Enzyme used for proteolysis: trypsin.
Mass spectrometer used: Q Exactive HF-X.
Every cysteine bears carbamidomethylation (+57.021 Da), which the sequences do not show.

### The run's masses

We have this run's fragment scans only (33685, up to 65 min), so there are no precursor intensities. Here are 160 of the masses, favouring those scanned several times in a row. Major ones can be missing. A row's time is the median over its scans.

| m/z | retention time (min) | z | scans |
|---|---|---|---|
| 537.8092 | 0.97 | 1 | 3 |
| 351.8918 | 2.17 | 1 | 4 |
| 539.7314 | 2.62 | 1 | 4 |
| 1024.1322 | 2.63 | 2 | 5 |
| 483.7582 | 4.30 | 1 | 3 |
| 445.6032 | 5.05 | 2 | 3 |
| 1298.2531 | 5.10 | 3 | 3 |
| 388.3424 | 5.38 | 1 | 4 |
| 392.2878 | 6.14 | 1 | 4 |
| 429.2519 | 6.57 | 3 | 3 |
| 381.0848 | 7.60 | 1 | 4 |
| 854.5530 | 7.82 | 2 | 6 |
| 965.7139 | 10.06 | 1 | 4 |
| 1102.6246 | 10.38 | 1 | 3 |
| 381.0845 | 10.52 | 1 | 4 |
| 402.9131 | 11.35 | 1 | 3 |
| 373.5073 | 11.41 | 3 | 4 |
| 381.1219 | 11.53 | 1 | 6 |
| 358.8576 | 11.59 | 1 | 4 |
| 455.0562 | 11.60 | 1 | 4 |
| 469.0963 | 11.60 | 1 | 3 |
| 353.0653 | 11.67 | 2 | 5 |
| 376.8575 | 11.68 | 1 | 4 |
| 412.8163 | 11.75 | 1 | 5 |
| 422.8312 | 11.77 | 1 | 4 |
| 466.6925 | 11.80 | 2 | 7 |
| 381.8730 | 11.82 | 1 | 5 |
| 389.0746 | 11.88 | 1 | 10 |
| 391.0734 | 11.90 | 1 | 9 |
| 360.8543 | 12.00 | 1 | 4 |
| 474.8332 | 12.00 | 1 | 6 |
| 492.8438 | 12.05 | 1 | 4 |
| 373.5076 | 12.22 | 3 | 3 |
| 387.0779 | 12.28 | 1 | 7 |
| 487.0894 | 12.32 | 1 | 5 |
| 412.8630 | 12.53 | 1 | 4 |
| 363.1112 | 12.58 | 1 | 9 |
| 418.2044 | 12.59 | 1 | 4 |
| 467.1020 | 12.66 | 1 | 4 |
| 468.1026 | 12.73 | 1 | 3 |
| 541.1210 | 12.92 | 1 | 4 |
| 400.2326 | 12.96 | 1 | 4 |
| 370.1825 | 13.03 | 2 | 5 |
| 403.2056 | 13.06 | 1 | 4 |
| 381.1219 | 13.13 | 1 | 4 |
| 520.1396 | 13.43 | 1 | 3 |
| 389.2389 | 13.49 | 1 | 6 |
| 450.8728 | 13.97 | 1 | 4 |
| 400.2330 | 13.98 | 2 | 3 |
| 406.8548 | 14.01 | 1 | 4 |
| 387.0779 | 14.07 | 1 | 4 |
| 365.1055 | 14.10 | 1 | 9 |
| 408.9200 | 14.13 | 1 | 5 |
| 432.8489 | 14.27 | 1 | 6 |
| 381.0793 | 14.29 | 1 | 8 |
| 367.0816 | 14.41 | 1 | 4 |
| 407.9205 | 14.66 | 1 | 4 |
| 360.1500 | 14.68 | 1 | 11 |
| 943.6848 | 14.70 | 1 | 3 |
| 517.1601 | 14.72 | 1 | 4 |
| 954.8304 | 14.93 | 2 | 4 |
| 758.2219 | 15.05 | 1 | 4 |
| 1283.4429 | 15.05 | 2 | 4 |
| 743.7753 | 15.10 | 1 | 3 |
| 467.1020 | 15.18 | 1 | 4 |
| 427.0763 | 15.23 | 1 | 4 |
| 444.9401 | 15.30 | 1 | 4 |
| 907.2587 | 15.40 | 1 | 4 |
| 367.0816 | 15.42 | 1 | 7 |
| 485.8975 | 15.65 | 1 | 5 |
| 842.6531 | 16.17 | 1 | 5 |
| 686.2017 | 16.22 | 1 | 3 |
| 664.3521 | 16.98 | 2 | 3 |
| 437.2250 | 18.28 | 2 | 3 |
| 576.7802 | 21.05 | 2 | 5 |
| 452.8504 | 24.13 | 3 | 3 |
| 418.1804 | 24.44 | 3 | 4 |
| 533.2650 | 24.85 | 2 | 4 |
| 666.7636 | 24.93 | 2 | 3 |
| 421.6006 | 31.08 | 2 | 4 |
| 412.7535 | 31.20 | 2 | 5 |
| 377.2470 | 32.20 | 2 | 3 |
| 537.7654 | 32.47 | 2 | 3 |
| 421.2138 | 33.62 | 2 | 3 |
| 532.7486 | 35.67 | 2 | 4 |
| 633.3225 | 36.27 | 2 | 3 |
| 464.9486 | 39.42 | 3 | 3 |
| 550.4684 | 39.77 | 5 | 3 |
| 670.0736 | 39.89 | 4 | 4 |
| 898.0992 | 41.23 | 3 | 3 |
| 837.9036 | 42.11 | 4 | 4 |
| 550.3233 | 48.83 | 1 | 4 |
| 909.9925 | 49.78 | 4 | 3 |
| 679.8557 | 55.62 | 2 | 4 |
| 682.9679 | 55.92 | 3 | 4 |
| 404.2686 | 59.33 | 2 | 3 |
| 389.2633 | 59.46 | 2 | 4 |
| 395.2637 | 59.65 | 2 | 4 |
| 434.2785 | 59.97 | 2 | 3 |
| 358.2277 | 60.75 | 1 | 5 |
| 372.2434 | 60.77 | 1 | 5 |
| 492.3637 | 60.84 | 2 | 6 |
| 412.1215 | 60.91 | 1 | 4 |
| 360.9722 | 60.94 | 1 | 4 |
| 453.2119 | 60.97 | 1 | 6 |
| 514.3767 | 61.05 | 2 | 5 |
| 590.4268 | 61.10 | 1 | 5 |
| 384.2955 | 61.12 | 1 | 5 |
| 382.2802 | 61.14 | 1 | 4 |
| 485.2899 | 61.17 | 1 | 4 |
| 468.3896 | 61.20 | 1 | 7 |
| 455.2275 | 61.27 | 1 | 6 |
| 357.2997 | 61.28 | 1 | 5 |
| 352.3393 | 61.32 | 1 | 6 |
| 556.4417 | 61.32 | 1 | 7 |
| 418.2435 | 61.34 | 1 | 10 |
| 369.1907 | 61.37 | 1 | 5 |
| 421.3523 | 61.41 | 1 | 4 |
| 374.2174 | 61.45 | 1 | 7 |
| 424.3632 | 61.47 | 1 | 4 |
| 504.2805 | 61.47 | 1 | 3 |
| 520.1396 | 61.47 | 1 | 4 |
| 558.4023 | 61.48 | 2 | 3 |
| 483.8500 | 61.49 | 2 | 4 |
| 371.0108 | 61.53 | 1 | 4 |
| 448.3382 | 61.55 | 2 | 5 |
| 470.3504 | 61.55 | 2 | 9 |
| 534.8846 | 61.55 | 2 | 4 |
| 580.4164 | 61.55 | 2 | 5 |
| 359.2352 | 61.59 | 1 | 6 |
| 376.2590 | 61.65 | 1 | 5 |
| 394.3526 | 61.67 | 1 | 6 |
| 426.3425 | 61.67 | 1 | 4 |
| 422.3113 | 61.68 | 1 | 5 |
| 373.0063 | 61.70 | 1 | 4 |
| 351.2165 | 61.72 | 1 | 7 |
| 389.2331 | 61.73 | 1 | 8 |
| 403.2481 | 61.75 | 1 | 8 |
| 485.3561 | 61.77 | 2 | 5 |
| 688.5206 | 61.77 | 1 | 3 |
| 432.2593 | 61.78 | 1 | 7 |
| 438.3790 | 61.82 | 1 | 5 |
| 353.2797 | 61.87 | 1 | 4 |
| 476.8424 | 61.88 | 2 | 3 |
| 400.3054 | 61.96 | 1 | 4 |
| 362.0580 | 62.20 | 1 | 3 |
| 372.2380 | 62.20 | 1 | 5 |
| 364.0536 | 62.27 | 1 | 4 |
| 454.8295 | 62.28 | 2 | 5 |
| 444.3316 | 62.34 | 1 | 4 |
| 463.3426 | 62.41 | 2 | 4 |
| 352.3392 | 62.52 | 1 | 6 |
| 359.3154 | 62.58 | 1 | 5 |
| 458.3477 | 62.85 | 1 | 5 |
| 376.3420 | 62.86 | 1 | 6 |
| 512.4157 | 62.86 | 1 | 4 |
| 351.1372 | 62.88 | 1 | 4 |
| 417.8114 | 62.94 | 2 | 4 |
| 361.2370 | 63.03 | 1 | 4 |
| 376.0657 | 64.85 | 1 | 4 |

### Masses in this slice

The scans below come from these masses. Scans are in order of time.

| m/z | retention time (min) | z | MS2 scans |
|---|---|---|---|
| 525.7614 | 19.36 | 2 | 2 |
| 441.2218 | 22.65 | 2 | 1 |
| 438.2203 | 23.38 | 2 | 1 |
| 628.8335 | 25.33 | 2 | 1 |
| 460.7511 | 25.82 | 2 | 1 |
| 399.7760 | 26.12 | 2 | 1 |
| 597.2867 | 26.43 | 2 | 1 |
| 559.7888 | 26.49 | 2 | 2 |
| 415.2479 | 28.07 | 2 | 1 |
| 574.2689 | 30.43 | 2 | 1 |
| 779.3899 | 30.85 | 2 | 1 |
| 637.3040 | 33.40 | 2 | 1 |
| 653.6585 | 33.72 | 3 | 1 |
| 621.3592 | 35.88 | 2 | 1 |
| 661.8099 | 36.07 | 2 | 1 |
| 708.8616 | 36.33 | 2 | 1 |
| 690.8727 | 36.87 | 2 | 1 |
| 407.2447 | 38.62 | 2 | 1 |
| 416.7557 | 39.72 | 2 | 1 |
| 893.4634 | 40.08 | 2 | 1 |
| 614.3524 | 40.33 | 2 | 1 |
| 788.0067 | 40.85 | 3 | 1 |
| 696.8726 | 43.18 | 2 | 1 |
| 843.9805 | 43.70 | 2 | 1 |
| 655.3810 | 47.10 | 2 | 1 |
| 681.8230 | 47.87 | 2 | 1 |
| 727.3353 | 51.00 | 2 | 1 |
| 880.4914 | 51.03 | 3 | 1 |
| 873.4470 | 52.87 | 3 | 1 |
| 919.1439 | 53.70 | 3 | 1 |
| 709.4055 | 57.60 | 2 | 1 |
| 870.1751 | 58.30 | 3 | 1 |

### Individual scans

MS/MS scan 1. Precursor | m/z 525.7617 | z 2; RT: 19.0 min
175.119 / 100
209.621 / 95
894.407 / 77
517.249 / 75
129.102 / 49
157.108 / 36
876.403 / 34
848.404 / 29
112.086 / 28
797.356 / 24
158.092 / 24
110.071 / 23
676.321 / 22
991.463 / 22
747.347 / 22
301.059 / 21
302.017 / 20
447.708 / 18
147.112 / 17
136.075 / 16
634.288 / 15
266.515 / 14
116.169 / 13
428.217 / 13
Candidates, best first:
- RPYGAMAER: very strong, 99%
Identified fragments: 112.09: R-NH3 immonium; 136.08: Y immonium; 157.11: y1-H2O; 158.09: y1-NH3; 175.12: y1; 447.71: y8++; 517.25: precursor-NH3++; 634.29: y6; 676.32: b6; 747.35: b7; 797.36: y7; 848.40: a8; 876.40: b8; 894.41: y8

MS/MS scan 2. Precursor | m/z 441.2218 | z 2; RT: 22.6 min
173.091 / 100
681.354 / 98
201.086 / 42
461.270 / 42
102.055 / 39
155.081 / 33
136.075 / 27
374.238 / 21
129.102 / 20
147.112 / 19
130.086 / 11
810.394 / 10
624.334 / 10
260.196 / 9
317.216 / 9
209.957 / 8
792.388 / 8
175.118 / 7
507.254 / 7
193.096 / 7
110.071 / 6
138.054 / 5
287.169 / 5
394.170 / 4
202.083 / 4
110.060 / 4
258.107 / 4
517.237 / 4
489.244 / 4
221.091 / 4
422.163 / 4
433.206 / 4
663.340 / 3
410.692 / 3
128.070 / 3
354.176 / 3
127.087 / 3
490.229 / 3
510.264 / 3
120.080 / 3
Candidates, best first:
- AEGYSGGLK: very strong, 99%
Identified fragments: 102.06: E immonium; 129.10: y1-H2O; 130.09: y1-NH3; 136.08: Y immonium; 147.11: y1; 173.09: a2; 193.10: GY-CO internal; 201.09: b2; 202.08: SGG internal; 221.09: GY internal; 258.11: b3; 260.20: y2; 317.22: y3; 374.24: y4; 461.27: y5; 624.33: y6; 663.34: y7-H2O; 681.35: y7; 792.39: y8-H2O; 810.39: y8

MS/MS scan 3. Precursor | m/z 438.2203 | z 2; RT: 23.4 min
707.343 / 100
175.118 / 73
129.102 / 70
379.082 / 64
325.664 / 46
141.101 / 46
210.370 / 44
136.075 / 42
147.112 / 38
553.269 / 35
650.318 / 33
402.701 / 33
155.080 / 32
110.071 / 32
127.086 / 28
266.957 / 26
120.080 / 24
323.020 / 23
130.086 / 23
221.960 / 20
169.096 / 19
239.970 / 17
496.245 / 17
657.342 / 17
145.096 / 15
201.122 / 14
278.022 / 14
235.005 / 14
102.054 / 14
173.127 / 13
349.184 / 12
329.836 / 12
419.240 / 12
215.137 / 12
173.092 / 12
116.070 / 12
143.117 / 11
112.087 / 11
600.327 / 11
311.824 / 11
Candidates, best first:
- APGPGFSSR: strong, 95%
Identified fragments: 112.09: R-NH3 immonium; 120.08: F immonium; 141.10: a2; 169.10: b2; 175.12: y1; 325.66: y6++; 349.18: y3; 402.70: y8++; 496.25: y4; 553.27: y5; 650.32: y6; 707.34: y7

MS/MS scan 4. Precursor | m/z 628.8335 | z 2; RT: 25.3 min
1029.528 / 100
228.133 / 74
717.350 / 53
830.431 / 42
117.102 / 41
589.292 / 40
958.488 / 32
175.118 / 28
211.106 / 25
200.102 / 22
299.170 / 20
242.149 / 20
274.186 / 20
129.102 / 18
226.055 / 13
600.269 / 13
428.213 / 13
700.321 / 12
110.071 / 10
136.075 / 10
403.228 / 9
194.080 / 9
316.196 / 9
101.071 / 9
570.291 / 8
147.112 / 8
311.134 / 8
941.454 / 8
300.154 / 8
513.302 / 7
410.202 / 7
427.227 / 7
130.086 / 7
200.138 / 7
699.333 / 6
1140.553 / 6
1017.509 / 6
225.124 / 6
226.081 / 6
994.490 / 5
Candidates, best first:
- VQAQIQGEEVR: very strong, 99%
Identified fragments: 101.07: Q immonium; 175.12: y1; 200.10: QA internal; 200.14: a2; 211.11: b2-NH3; 228.13: b2; 242.15: QI internal; 274.19: y2; 299.17: b3; 403.23: y3; 410.20: b4-NH3; 427.23: b4; 428.21: IQGE internal; 570.29: y10-H2O++; 589.29: y5; 699.33: y6-H2O; 700.32: y6-NH3; 717.35: y6; 830.43: y7; 958.49: y8; 1029.53: y9; 1140.55: y10-NH3

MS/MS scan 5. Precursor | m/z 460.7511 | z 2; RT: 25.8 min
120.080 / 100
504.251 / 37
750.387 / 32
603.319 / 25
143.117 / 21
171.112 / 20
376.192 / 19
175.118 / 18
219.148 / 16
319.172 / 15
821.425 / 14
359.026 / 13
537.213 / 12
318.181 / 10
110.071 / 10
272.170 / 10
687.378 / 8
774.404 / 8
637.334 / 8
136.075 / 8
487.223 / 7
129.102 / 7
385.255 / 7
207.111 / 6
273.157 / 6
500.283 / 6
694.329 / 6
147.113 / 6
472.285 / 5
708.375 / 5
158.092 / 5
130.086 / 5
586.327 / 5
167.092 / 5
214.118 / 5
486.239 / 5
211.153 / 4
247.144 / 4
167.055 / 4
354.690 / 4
Candidates, best first:
- VAFVQGGSR: very strong, 99%
Identified fragments: 120.08: F immonium; 143.12: a2; 158.09: y1-NH3; 171.11: b2; 175.12: y1; 219.15: FV-CO internal; 247.14: FV internal; 318.18: b3; 319.17: y3; 376.19: y4; 486.24: y5-H2O; 487.22: y5-NH3; 504.25: y5; 603.32: y6; 750.39: y7; 821.43: y8

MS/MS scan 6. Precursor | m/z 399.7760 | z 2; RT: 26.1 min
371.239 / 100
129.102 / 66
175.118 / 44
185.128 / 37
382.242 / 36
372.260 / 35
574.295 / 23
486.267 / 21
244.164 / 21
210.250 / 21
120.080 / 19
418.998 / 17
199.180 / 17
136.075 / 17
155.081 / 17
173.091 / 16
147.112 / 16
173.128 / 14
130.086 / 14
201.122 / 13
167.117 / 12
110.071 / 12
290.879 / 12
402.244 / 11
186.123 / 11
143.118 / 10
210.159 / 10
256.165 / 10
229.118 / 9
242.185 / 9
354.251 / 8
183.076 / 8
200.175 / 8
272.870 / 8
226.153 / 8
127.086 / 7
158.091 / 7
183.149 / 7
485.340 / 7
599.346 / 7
Candidates, best first:
- LSILKPK: very strong, 98%
Identified fragments: 129.10: y1-H2O; 130.09: y1-NH3; 147.11: y1; 173.13: a2; 201.12: b2; 226.15: y2-H2O; 244.16: y2; 372.26: y3; 485.34: y4

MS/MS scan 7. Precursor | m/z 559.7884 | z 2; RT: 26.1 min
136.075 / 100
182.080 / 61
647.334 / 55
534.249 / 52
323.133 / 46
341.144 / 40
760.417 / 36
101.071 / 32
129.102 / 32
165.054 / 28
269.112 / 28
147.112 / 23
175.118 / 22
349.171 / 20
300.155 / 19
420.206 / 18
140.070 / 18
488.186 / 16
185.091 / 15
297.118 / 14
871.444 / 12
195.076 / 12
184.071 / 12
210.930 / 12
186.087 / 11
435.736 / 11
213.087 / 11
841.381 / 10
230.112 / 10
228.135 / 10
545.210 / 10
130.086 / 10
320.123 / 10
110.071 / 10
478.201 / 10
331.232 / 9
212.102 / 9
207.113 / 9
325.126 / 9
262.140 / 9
Candidates, best first:
- ETQLINASDK: very strong, 99%
Identified fragments: 101.07: Q immonium; 129.10: y1-H2O; 130.09: y1-NH3; 147.11: y1; 213.09: b2-H2O; 262.14: y2; 341.14: b3-H2O; 349.17: y3; 420.21: y4; 435.74: y8-H2O++; 534.25: y5; 647.33: y6; 760.42: y7; 871.44: y8-NH3

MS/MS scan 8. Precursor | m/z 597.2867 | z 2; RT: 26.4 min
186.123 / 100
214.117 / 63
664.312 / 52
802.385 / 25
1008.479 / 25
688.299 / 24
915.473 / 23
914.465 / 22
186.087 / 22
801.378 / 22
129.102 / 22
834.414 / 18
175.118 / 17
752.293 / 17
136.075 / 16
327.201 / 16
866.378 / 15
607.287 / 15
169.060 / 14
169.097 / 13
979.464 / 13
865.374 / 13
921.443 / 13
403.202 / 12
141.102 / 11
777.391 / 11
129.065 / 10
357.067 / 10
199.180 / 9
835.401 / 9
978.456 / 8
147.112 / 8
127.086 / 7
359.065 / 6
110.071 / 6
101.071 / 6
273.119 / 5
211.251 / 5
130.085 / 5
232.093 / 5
Candidates, best first:
- GQSSGLGGGGGGFR: very strong, 99%
Identified fragments: 101.07: Q immonium; 169.06: b2-NH3; 175.12: y1; 186.09: b2; 232.09: SSG internal; 273.12: b3; 607.29: y7; 664.31: y8; 777.39: y9; 834.41: y10; 921.44: y11; 1008.48: y12

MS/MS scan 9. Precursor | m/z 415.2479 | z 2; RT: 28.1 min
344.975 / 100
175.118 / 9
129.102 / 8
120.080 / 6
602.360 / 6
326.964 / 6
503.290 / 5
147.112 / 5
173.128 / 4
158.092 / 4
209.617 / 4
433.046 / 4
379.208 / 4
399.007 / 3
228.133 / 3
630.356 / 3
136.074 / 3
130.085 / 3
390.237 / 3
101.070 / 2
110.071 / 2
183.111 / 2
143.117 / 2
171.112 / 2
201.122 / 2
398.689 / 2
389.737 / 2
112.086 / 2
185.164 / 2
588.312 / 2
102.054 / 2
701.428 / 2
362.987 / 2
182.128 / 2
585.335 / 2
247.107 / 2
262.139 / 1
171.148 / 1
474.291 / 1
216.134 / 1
Candidates, best first:
- GAVVNLTR: very strong, 98%
Identified fragments: 101.07: a2; 112.09: R-NH3 immonium; 158.09: y1-NH3; 175.12: y1; 228.13: b3; 503.29: y4; 585.34: y5-NH3; 602.36: y5; 701.43: y6

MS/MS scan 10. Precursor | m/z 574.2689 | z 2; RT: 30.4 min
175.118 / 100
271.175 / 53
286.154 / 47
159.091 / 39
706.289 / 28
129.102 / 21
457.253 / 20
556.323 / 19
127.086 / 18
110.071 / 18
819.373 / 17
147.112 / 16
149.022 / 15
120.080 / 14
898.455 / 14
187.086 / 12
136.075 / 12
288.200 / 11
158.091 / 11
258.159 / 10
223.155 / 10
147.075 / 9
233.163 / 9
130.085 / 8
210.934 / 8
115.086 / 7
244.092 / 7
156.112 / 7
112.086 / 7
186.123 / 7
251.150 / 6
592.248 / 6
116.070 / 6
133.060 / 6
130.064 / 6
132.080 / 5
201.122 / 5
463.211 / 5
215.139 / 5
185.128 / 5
Candidates, best first:
- AAWINEQCR: very strong, 99%
Identified fragments: 112.09: R-NH3 immonium; 115.09: a2; 158.09: y1-NH3; 159.09: W immonium; 175.12: y1; 592.25: y4; 706.29: y5; 819.37: y6

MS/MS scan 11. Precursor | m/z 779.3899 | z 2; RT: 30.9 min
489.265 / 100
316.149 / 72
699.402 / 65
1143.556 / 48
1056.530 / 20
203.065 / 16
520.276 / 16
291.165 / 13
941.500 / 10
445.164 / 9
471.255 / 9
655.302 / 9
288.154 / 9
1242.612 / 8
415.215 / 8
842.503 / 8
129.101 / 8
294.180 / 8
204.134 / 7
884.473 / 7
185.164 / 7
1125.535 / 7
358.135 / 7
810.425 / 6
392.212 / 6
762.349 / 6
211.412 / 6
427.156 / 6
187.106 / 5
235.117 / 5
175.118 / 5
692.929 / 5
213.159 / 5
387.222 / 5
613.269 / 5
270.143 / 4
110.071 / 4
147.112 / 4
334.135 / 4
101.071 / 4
Candidates, best first:
- SDIVSN(+0.98)GGQPLPTSGK: very strong, 99%
Identified fragments: 101.07: Q immonium; 129.10: y1-H2O; 147.11: y1; 185.16: IV-CO internal; 187.11: y2-NH3; 203.07: b2; 204.13: y2; 213.16: IV internal; 288.15: a3; 291.17: y3; 316.15: b3; 358.14: N(+0.98)GGQ internal; 387.22: a4; 392.21: y4; 415.22: b4; 471.26: y10++; 489.27: y5; 699.40: y7; 810.43: y8-NH3; 884.47: y9; 941.50: y10; 1056.53: y11; 1143.56: y12

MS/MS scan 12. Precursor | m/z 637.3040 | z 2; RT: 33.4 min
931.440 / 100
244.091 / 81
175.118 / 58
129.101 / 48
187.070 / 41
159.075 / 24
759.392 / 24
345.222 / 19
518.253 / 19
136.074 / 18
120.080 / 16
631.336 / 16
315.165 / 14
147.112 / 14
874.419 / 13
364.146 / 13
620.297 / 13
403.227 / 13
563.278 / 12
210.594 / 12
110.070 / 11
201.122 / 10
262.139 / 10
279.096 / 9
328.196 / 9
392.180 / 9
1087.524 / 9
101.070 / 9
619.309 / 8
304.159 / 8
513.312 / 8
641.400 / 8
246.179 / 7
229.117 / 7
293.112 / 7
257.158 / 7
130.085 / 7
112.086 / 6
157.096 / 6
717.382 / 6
Candidates, best first:
- DAGVGDQLDVER: very strong, 99%
Identified fragments: 101.07: Q immonium; 112.09: R-NH3 immonium; 129.10: GV-CO internal; 157.10: GV internal; 159.08: a2; 175.12: y1; 187.07: b2; 201.12: LD-CO internal; 229.12: LD internal; 244.09: b3; 304.16: y2; 403.23: y3; 518.25: y4; 631.34: y5; 759.39: y6; 874.42: y7; 931.44: y8; 1087.52: y10

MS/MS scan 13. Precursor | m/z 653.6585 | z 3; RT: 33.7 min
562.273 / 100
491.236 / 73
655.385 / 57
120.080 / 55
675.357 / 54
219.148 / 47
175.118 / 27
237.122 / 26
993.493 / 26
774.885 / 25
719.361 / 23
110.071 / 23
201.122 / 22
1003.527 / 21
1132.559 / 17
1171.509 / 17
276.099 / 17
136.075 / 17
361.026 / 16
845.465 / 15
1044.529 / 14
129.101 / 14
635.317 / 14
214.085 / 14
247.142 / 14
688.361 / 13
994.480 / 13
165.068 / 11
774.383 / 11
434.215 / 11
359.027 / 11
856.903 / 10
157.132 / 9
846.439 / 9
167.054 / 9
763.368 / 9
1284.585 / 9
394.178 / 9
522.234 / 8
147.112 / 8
Candidates, best first:
- VFM(+15.99)QPAHEGTGIIAGGAMR: very strong, 99%
Identified fragments: 110.07: H immonium; 120.08: F immonium; 175.12: y1; 219.15: a2; 247.14: b2; 276.10: M(+15.99)Q internal; 394.18: b3; 434.22: y4; 491.24: y5; 522.23: b4; 562.27: y6; 635.32: y13++; 675.36: y7; 719.36: y15++; 763.37: b15++; 774.38: y16-H2O++; 774.89: y16-NH3++; 845.47: y9; 856.90: y17++; 1003.53: y11; 1132.56: y12; 1171.51: b11; 1284.59: b12

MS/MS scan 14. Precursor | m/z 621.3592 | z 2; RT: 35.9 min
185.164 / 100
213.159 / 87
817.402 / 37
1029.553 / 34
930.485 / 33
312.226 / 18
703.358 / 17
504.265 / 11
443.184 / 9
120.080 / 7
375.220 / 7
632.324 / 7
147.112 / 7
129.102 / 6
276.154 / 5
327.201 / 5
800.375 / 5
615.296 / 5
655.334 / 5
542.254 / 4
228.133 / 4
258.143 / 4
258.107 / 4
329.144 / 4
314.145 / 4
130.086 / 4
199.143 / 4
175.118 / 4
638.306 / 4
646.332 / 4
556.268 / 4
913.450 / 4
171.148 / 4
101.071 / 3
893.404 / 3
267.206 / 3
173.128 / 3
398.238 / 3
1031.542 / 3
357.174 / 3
Candidates, best first:
- LVVLNAQEVEK: very strong, 99%
Identified fragments: 101.07: Q immonium; 129.10: y1-H2O; 130.09: y1-NH3; 147.11: y1; 171.15: VV-CO internal; 185.16: a2; 199.14: VV internal; 213.16: b2; 228.13: LN internal; 258.11: QE internal; 258.14: y2-H2O; 276.15: y2; 312.23: b3; 314.15: NAQ internal; 327.20: VLN internal; 329.14: AQE internal; 357.17: QEV internal; 375.22: y3; 398.24: VLNA internal; 443.18: NAQE internal; 504.27: y4; 615.30: y5-NH3; 632.32: y5; 703.36: y6; 800.38: y7-NH3; 817.40: y7; 913.45: y8-NH3; 930.49: y8; 1029.55: y9

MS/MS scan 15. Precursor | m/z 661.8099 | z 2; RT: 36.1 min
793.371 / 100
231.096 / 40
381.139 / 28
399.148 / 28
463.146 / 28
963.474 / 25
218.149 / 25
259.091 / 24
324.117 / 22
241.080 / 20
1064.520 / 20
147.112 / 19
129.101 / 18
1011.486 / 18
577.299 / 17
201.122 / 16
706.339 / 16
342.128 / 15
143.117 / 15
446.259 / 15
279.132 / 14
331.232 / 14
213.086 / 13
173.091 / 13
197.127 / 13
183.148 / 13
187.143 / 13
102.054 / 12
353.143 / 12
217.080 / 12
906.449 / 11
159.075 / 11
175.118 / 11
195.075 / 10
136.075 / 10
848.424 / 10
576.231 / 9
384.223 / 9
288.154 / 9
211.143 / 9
Candidates, best first:
- EETGISEMDIAK: very strong, 99%
Identified fragments: 102.05: a1; 129.10: y1-H2O; 147.11: y1; 159.08: TG internal; 201.12: y2-NH3; 217.08: SE internal; 218.15: y2; 231.10: a2; 241.08: b2-H2O; 259.09: b2; 331.23: y3; 342.13: b3-H2O; 399.15: b4-H2O; 446.26: y4; 463.15: SEMD internal; 577.30: y5; 706.34: y6; 793.37: y7; 906.45: y8; 963.47: y9; 1064.52: y10

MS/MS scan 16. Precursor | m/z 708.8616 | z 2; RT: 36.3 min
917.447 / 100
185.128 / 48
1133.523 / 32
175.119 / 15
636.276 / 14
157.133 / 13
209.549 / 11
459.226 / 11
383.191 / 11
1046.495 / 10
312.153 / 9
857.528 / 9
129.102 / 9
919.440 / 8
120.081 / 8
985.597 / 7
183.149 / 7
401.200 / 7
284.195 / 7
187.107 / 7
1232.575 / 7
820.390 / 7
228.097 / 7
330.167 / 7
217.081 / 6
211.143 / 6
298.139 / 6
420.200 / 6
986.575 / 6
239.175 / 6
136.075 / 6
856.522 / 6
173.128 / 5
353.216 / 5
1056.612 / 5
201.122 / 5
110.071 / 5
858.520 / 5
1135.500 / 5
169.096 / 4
Candidates, best first:
- LAVSEPLASENMR: very strong, 99%
Identified fragments: 157.13: a2; 169.10: VS-H2O internal; 175.12: y1; 183.15: PL-CO internal; 185.13: b2; 187.11: VS internal; 211.14: PL internal; 217.08: SE internal; 284.20: b3; 353.22: b4-H2O; 401.20: LASE internal; 420.20: y3; 459.23: y8++; 636.28: y5; 820.39: y7; 917.45: y8; 1046.50: y9; 1133.52: y10; 1232.58: y11

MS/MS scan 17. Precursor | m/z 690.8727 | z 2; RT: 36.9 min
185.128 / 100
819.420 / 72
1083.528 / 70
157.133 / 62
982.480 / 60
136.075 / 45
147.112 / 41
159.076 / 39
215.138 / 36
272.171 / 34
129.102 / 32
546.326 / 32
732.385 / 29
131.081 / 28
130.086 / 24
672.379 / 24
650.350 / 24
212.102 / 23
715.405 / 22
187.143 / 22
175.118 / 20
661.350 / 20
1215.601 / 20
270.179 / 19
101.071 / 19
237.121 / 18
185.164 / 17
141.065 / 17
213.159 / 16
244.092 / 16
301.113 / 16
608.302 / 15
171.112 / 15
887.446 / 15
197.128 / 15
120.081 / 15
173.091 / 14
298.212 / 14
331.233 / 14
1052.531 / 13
Candidates, best first:
- LAITYSADSQALK: very strong, 99%
Identified fragments: 101.07: Q immonium; 129.10: y1-H2O; 130.09: y1-NH3; 131.08: SA-CO internal; 136.08: Y immonium; 141.07: SA-H2O internal; 147.11: y1; 157.13: a2; 159.08: SA internal; 185.13: b2; 187.14: IT-CO internal; 197.13: IT-H2O internal; 215.14: IT internal; 298.21: b3; 331.23: y3; 546.33: y5; 661.35: y6; 732.39: y7; 819.42: y8; 982.48: y9; 1083.53: y10

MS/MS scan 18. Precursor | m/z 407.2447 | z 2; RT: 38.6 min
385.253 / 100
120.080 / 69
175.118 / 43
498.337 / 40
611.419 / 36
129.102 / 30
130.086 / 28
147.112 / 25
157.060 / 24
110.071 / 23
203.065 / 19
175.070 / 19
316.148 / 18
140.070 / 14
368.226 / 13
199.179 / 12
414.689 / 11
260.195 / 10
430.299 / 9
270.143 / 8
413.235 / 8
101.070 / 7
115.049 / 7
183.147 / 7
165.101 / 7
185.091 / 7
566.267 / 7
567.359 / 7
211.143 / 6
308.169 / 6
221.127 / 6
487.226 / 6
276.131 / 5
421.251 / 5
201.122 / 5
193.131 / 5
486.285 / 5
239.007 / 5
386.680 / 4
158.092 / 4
Candidates, best first:
- SDLLPIR: weak, 50%
- SDIIPIR: weak, 45%
Identified fragments for the leading candidate: 158.09: y1-NH3; 175.07: a2; 175.12: y1; 183.15: LP-CO internal; 203.07: b2; 211.14: LP internal; 316.15: b3; 368.23: y3-NH3; 385.25: y3; 498.34: y4; 611.42: y5

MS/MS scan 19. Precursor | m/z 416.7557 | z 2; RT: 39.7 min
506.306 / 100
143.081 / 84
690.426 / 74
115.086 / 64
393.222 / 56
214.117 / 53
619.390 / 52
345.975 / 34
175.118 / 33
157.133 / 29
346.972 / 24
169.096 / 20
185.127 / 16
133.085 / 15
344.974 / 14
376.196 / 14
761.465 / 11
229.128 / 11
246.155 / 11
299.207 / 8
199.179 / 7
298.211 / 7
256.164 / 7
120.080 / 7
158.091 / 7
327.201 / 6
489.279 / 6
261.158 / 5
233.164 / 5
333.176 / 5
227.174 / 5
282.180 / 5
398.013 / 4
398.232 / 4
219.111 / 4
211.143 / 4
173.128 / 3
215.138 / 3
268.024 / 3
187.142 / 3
Candidates, best first:
- AAALLFAR: very strong, 99%
Identified fragments: 115.09: a2; 120.08: F immonium; 143.08: b2; 157.13: AL-CO internal; 158.09: y1-NH3; 175.12: y1; 185.13: AL internal; 199.18: LL-CO internal; 214.12: b3; 219.11: FA internal; 227.17: LL internal; 229.13: y2-NH3; 233.16: LF-CO internal; 246.16: y2; 256.16: AAL internal; 261.16: LF internal; 298.21: ALL internal; 299.21: a4; 327.20: b4; 376.20: y3-NH3; 393.22: y3; 489.28: y4-NH3; 506.31: y4; 619.39: y5; 690.43: y6; 761.47: y7

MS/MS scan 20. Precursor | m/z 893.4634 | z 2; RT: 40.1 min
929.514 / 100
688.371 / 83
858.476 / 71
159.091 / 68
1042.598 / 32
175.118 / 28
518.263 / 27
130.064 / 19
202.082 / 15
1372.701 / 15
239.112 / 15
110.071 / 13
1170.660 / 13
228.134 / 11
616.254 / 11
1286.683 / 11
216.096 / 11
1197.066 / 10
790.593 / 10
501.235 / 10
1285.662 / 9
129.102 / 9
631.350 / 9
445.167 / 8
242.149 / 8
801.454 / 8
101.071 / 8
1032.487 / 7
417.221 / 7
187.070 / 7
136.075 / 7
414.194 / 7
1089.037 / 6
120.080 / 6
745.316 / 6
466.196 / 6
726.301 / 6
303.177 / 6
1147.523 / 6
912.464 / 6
Candidates, best first:
- ADINSDQIAGIGITNQR: strong, 90%
Identified fragments: 101.07: Q immonium; 175.12: y1; 187.07: b2; 202.08: NS internal; 216.10: TN internal; 228.13: IN internal; 242.15: QI internal; 303.18: y2; 414.19: b4; 417.22: y3; 445.17: NSDQ internal; 501.24: b5; 518.26: y4; 616.25: b6; 631.35: y5; 688.37: y6; 726.30: b7-H2O; 801.45: y7; 858.48: y8; 929.51: y9; 1042.60: y10; 1170.66: y11; 1285.66: y12; 1372.70: y13

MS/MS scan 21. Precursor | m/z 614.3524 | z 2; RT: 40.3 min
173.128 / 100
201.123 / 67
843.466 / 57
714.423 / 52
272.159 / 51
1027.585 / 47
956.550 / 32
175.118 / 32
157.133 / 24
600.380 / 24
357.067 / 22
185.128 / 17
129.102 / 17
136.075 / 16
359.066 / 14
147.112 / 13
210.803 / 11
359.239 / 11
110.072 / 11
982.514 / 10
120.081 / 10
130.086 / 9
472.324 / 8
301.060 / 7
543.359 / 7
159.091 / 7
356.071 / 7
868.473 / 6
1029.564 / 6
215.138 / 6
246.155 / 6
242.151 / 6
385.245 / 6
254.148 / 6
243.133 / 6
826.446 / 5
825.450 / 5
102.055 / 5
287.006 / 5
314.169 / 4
Candidates, best first:
- SIALENGAILAR: strong, 90%
Identified fragments: 102.06: E immonium; 157.13: IA-CO internal; 173.13: a2; 175.12: y1; 185.13: IA internal; 201.12: b2; 215.14: LE-CO internal; 242.15: GAI internal; 243.13: LE internal; 246.16: y2; 254.15: b3-H2O; 272.16: b3; 314.17: ALE internal; 359.24: y3; 385.25: b4; 472.32: y4; 543.36: y5; 600.38: y6; 714.42: y7; 825.45: y8-H2O; 826.45: y8-NH3; 843.47: y8; 956.55: y9; 1027.59: y10

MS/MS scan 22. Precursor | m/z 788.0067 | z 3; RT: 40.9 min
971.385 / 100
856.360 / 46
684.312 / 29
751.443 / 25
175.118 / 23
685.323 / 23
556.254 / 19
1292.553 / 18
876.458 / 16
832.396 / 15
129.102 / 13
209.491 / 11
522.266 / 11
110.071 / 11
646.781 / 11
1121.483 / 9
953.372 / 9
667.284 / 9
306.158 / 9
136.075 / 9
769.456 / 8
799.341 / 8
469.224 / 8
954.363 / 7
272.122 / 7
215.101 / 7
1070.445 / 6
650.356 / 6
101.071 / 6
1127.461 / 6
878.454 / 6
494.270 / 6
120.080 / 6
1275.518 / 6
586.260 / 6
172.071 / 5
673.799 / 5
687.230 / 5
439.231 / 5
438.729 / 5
Candidates, best first:
- VDGLHYFSSDNGVDGDQSYMR: very strong, 99%
Identified fragments: 101.07: Q immonium; 110.07: H immonium; 120.08: F immonium; 136.08: Y immonium; 172.07: NG internal; 175.12: y1; 215.10: b2; 272.12: b3; 306.16: y2; 469.22: y3; 494.27: a5; 522.27: b5; 556.25: y4; 646.78: b12++; 667.28: y5-NH3; 684.31: y5; 685.32: b6; 799.34: y6; 832.40: b7; 856.36: y7; 953.37: y8-H2O; 954.36: y8-NH3; 971.39: y8; 1070.45: y9; 1121.48: b10; 1127.46: y10; 1275.52: b12-NH3; 1292.55: b12

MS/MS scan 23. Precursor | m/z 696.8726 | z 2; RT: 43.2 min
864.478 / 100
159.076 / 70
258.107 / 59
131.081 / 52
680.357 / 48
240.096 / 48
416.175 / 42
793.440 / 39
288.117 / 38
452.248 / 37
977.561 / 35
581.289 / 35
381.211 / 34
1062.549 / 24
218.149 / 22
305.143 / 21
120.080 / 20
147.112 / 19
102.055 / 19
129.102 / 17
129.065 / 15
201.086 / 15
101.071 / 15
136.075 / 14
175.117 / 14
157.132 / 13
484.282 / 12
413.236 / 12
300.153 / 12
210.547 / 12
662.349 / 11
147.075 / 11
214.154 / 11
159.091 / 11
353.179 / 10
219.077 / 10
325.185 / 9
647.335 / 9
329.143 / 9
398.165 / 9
Candidates, best first:
- SAEQIALVEAYAK: very strong, 99%
Identified fragments: 101.07: Q immonium; 102.06: E immonium; 129.10: y1-H2O; 131.08: a2; 136.08: Y immonium; 147.11: y1; 159.08: b2; 201.09: AE internal; 218.15: y2; 240.10: EQ-H2O internal; 258.11: EQ internal; 288.12: b3; 300.15: VEA internal; 329.14: AEQ internal; 381.21: y3; 398.17: b4-H2O; 413.24: ALVE internal; 416.18: b4; 452.25: y4; 581.29: y5; 662.35: y6-H2O; 680.36: y6; 793.44: y7; 864.48: y8; 977.56: y9

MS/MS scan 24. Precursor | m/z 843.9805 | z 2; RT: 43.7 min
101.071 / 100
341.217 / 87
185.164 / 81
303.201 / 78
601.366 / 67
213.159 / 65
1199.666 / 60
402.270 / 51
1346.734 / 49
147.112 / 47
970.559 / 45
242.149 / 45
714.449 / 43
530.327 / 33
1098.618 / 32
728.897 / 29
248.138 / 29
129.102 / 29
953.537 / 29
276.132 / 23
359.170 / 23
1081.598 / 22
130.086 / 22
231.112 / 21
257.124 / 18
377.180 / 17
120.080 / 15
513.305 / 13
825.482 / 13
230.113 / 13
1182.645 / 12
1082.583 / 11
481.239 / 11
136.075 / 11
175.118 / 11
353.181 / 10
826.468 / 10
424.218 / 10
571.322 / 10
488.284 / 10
Candidates, best first:
- VLQFTQQQLAQVGVK: very strong, 99%
Identified fragments: 101.07: Q immonium; 120.08: F immonium; 129.10: y1-H2O; 130.09: y1-NH3; 147.11: y1; 185.16: a2; 213.16: b2; 230.11: TQ internal; 242.15: LQ internal; 248.14: QF-CO internal; 257.12: QQ internal; 276.13: QF internal; 303.20: y3; 341.22: b3; 359.17: QFT-H2O internal; 377.18: QFT internal; 402.27: y4; 488.28: b4; 513.31: y5-NH3; 530.33: y5; 571.32: b5-H2O; 601.37: y6; 714.45: y7; 728.90: y13-H2O++; 825.48: y8-NH3; 953.54: y9-NH3; 970.56: y9; 1081.60: y10-NH3; 1098.62: y10; 1182.65: y11-NH3; 1199.67: y11; 1346.73: y12

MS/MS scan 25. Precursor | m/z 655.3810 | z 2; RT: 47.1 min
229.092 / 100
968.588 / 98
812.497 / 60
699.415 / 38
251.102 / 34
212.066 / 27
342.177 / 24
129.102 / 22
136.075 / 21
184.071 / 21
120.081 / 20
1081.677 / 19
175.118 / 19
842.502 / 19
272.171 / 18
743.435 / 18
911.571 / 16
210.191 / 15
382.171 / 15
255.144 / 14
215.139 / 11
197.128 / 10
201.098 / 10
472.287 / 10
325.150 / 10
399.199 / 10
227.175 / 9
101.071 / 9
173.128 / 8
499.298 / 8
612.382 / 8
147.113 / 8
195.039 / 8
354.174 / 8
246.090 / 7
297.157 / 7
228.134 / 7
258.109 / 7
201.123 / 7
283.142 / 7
Candidates, best first:
- NNIGVISLNLPR: very strong, 99%
Identified fragments: 173.13: IS-CO internal; 175.12: y1; 201.10: a2; 201.12: IS internal; 212.07: b2-NH3; 228.13: NI internal; 229.09: b2; 255.14: y2-NH3; 272.17: y2; 325.15: b3-NH3; 342.18: b3; 382.17: b4-NH3; 399.20: b4; 499.30: y4; 612.38: y5; 699.42: y6; 812.50: y7; 911.57: y8; 968.59: y9; 1081.68: y10

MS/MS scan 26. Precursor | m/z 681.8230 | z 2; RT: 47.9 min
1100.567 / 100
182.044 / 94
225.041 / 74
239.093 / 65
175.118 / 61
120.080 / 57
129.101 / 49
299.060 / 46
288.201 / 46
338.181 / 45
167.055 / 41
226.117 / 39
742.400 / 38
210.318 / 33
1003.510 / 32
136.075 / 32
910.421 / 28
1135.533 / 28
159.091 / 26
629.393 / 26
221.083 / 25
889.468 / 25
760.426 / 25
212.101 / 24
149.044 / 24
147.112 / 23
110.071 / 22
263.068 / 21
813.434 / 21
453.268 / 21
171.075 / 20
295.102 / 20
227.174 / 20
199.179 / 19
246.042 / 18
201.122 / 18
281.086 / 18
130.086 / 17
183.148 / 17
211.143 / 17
Candidates, best first:
- DM(+15.99)PNEMVELLR: very strong, 99%
Identified fragments: 175.12: y1; 263.07: b2; 288.20: y2; 629.39: y5; 760.43: y6; 889.47: y7; 1003.51: y8; 1100.57: y9

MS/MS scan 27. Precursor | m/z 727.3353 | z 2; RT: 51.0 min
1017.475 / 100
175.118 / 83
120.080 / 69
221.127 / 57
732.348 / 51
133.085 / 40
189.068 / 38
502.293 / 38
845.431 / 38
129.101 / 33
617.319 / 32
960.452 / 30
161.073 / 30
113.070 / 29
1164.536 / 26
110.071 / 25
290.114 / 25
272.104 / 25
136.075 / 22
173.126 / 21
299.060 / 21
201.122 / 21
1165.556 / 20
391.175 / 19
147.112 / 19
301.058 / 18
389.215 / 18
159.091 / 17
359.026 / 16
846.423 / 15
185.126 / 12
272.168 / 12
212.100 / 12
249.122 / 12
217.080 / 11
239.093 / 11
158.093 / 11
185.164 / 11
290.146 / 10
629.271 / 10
Candidates, best first:
- GMTFGDIDDIVDR: very strong, 99%
Identified fragments: 120.08: F immonium; 158.09: y1-NH3; 161.07: a2; 175.12: y1; 189.07: b2; 221.13: TF-CO internal; 249.12: TF internal; 272.10: b3-H2O; 290.11: b3; 290.15: y2; 389.22: y3; 502.29: y4; 617.32: y5; 732.35: y6; 845.43: y7; 960.45: y8; 1017.48: y9; 1164.54: b11

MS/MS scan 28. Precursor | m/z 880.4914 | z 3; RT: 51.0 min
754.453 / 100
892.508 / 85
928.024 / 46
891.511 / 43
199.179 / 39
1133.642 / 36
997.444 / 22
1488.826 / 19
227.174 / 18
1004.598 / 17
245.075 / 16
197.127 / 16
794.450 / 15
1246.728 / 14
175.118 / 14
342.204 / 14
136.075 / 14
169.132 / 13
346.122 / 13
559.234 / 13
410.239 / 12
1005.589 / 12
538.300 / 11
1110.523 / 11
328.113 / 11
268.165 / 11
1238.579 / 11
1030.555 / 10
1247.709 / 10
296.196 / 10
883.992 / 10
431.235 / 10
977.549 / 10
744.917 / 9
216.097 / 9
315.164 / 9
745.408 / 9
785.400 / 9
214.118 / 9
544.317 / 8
Candidates, best first:
- LLDETNVAPVVNQIELHPLLQQR: very strong, 99%
Identified fragments: 169.13: PV-CO internal; 175.12: y1; 197.13: PV internal; 199.18: a2; 214.12: NV internal; 216.10: TN internal; 227.17: b2; 245.08: DE internal; 268.17: VAP internal; 296.20: PVV internal; 315.16: TNV internal; 328.11: DET-H2O internal; 342.20: b3; 346.12: DET internal; 410.24: PVVN internal; 431.24: y3; 544.32: y4; 744.92: y12++; 754.45: y6; 785.40: b7; 794.45: y13++; 883.99: y15-NH3++; 891.51: y7; 892.51: y15++; 928.02: y16++; 977.55: y17++; 1004.60: y8; 1133.64: y9; 1246.73: y10; 1488.83: y12

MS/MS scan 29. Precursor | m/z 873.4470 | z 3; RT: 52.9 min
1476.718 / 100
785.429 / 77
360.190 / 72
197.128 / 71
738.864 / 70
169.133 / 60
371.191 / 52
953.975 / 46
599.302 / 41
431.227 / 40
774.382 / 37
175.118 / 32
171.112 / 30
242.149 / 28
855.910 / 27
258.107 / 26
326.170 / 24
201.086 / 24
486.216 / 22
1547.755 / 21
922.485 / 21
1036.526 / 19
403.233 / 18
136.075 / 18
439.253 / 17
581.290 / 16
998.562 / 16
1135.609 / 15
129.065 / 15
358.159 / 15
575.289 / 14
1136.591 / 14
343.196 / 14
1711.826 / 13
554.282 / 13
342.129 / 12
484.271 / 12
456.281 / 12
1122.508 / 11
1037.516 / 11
Candidates, best first:
- LGAELDLPVYAPEDVNHPLWVDR: very strong, 99%
Identified fragments: 129.07: GA internal; 136.08: Y immonium; 169.13: PV-CO internal; 171.11: b2; 175.12: y1; 197.13: PV internal; 201.09: AE internal; 242.15: b3; 258.11: GAE internal; 326.17: DLP internal; 342.13: PED internal; 343.20: a4; 358.16: ELD internal; 360.19: PVY internal; 371.19: b4; 431.23: PVYA internal; 439.25: LDLP internal; 456.28: a5; 484.27: b5; 575.29: y4; 581.29: b6-H2O; 599.30: b6; 738.86: y12++; 774.38: y13++; 785.43: y6; 855.91: y14++; 922.49: y7; 953.98: y16++; 1036.53: y8; 1135.61: y9; 1476.72: y12; 1547.76: y13

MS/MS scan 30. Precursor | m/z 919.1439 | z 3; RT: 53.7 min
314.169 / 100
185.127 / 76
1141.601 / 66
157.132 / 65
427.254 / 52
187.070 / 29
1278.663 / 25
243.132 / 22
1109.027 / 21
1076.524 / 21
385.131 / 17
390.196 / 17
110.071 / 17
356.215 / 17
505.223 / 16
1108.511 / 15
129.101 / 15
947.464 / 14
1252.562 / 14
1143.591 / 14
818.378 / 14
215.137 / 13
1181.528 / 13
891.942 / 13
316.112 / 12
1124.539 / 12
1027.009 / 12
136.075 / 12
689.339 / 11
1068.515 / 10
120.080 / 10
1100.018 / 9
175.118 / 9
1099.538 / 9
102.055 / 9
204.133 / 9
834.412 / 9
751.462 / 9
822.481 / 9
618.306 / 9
Candidates, best first:
- AIELLGTM(+15.99)QGGYNIHPLIEALDNEK: strong, 90%
Identified fragments: 102.06: E immonium; 110.07: H immonium; 129.10: y1-H2O; 136.08: Y immonium; 157.13: a2; 185.13: b2; 215.14: IE-CO internal; 243.13: IE internal; 314.17: b3; 356.22: IEL internal; 390.20: y3; 427.25: b4; 505.22: y4; 618.31: y5; 689.34: y6; 818.38: y7; 891.94: y16++; 947.46: y17-NH3++; 1100.02: y20-NH3++; 1141.60: y10; 1278.66: y11

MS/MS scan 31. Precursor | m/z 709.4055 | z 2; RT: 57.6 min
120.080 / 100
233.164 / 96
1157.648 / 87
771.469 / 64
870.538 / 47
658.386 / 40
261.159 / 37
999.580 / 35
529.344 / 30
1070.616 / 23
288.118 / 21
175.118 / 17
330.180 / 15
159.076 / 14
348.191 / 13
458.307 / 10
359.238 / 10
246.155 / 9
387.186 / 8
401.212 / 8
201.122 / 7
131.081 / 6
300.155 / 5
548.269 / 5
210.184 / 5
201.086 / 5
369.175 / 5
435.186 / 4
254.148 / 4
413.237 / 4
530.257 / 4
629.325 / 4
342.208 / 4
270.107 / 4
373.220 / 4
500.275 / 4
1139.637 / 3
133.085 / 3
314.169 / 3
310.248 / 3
Candidates, best first:
- FLSAEVLEAVLAR: very strong, 99%
Identified fragments: 120.08: F immonium; 131.08: SA-CO internal; 159.08: SA internal; 175.12: y1; 201.09: AE internal; 201.12: LS internal; 233.16: a2; 246.16: y2; 261.16: b2; 270.11: SAE-H2O internal; 288.12: SAE internal; 300.16: AEV internal; 314.17: LEA internal; 330.18: b3-H2O; 342.21: y3-NH3; 348.19: b3; 359.24: y3; 387.19: SAEV internal; 413.24: AEVL internal; 458.31: y4; 529.34: y5; 530.26: b5-H2O; 548.27: b5; 629.33: b6-H2O; 658.39: y6; 771.47: y7; 870.54: y8; 999.58: y9; 1070.62: y10; 1139.64: y11-H2O; 1157.65: y11

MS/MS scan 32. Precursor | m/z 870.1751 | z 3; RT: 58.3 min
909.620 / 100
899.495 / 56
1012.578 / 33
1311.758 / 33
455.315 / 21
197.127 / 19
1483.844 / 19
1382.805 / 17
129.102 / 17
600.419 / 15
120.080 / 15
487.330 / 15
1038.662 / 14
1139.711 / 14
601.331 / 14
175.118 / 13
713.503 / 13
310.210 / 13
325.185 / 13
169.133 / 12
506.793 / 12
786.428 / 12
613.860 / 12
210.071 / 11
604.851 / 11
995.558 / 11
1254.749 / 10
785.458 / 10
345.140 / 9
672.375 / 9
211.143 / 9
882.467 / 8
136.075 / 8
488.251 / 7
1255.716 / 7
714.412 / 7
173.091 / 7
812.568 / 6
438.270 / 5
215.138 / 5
Candidates, best first:
- IPVQYLANLLTAGDTEPVLLALKR: strong, 95%
- PIVQYLANLLTAGDTEPVLLALKR: very weak, 5%
Identified fragments for the leading candidate: 136.08: Y immonium; 169.13: PV-CO internal; 173.09: TA internal; 175.12: y1; 197.13: PV internal; 211.14: b2; 215.14: LT internal; 310.21: b3; 325.19: PVQ internal; 345.14: TAGD internal; 438.27: b4; 455.32: y8++; 487.33: y4; 488.25: PVQY internal; 600.42: y5; 601.33: b5; 713.50: y6; 714.41: b6; 785.46: b7; 812.57: y7; 882.47: b8-NH3; 899.50: b8; 909.62: y8; 995.56: b9-NH3; 1012.58: b9; 1038.66: y9; 1139.71: y10; 1311.76: y12; 1382.81: y13; 1483.84: y14

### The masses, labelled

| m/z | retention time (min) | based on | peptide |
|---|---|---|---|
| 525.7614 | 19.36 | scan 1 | RPYGAMAER |
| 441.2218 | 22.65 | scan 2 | AEGYSGGLK |
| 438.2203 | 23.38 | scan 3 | APGPGFSSR |
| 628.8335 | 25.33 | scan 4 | VQAQIQGEEVR |
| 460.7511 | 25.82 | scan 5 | VAFVQGGSR |
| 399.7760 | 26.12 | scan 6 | LSILKPK |
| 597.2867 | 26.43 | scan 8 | GQSSGLGGGGGGFR |
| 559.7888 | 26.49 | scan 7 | ETQLINASDK |
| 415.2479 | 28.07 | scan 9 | GAVVNLTR |
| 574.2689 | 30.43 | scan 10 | AAWINEQCR |
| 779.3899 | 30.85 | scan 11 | SDIVSN(+0.98)GGQPLPTSGK |
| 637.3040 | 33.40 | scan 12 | DAGVGDQLDVER |
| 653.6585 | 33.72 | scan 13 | VFM(+15.99)QPAHEGTGIIAGGAMR |
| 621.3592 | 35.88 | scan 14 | LVVLNAQEVEK |
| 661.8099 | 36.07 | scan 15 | EETGISEMDIAK |
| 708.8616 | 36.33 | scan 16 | LAVSEPLASENMR |
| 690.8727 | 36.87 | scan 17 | LAITYSADSQALK |
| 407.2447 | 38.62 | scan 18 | SDLLPIR (I or L uncertain) |
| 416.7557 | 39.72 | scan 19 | AAALLFAR |
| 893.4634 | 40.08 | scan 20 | ADINSDQIAGIGITNQR |
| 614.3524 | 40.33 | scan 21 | SIALENGAILAR |
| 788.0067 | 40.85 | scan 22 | VDGLHYFSSDNGVDGDQSYMR |
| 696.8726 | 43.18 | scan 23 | SAEQIALVEAYAK |
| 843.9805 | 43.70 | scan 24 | VLQFTQQQLAQVGVK |
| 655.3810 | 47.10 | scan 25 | NNIGVISLNLPR |
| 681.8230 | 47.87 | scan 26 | DM(+15.99)PNEMVELLR |
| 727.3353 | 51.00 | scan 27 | GMTFGDIDDIVDR |
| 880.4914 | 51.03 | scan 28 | LLDETNVAPVVNQIELHPLLQQR |
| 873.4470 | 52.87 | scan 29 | LGAELDLPVYAPEDVNHPLWVDR |
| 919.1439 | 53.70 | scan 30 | AIELLGTM(+15.99)QGGYNIHPLIEALDNEK |
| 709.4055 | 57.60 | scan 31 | FLSAEVLEAVLAR |
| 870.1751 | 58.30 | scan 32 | IPVQYLANLLTAGDTEPVLLALKR |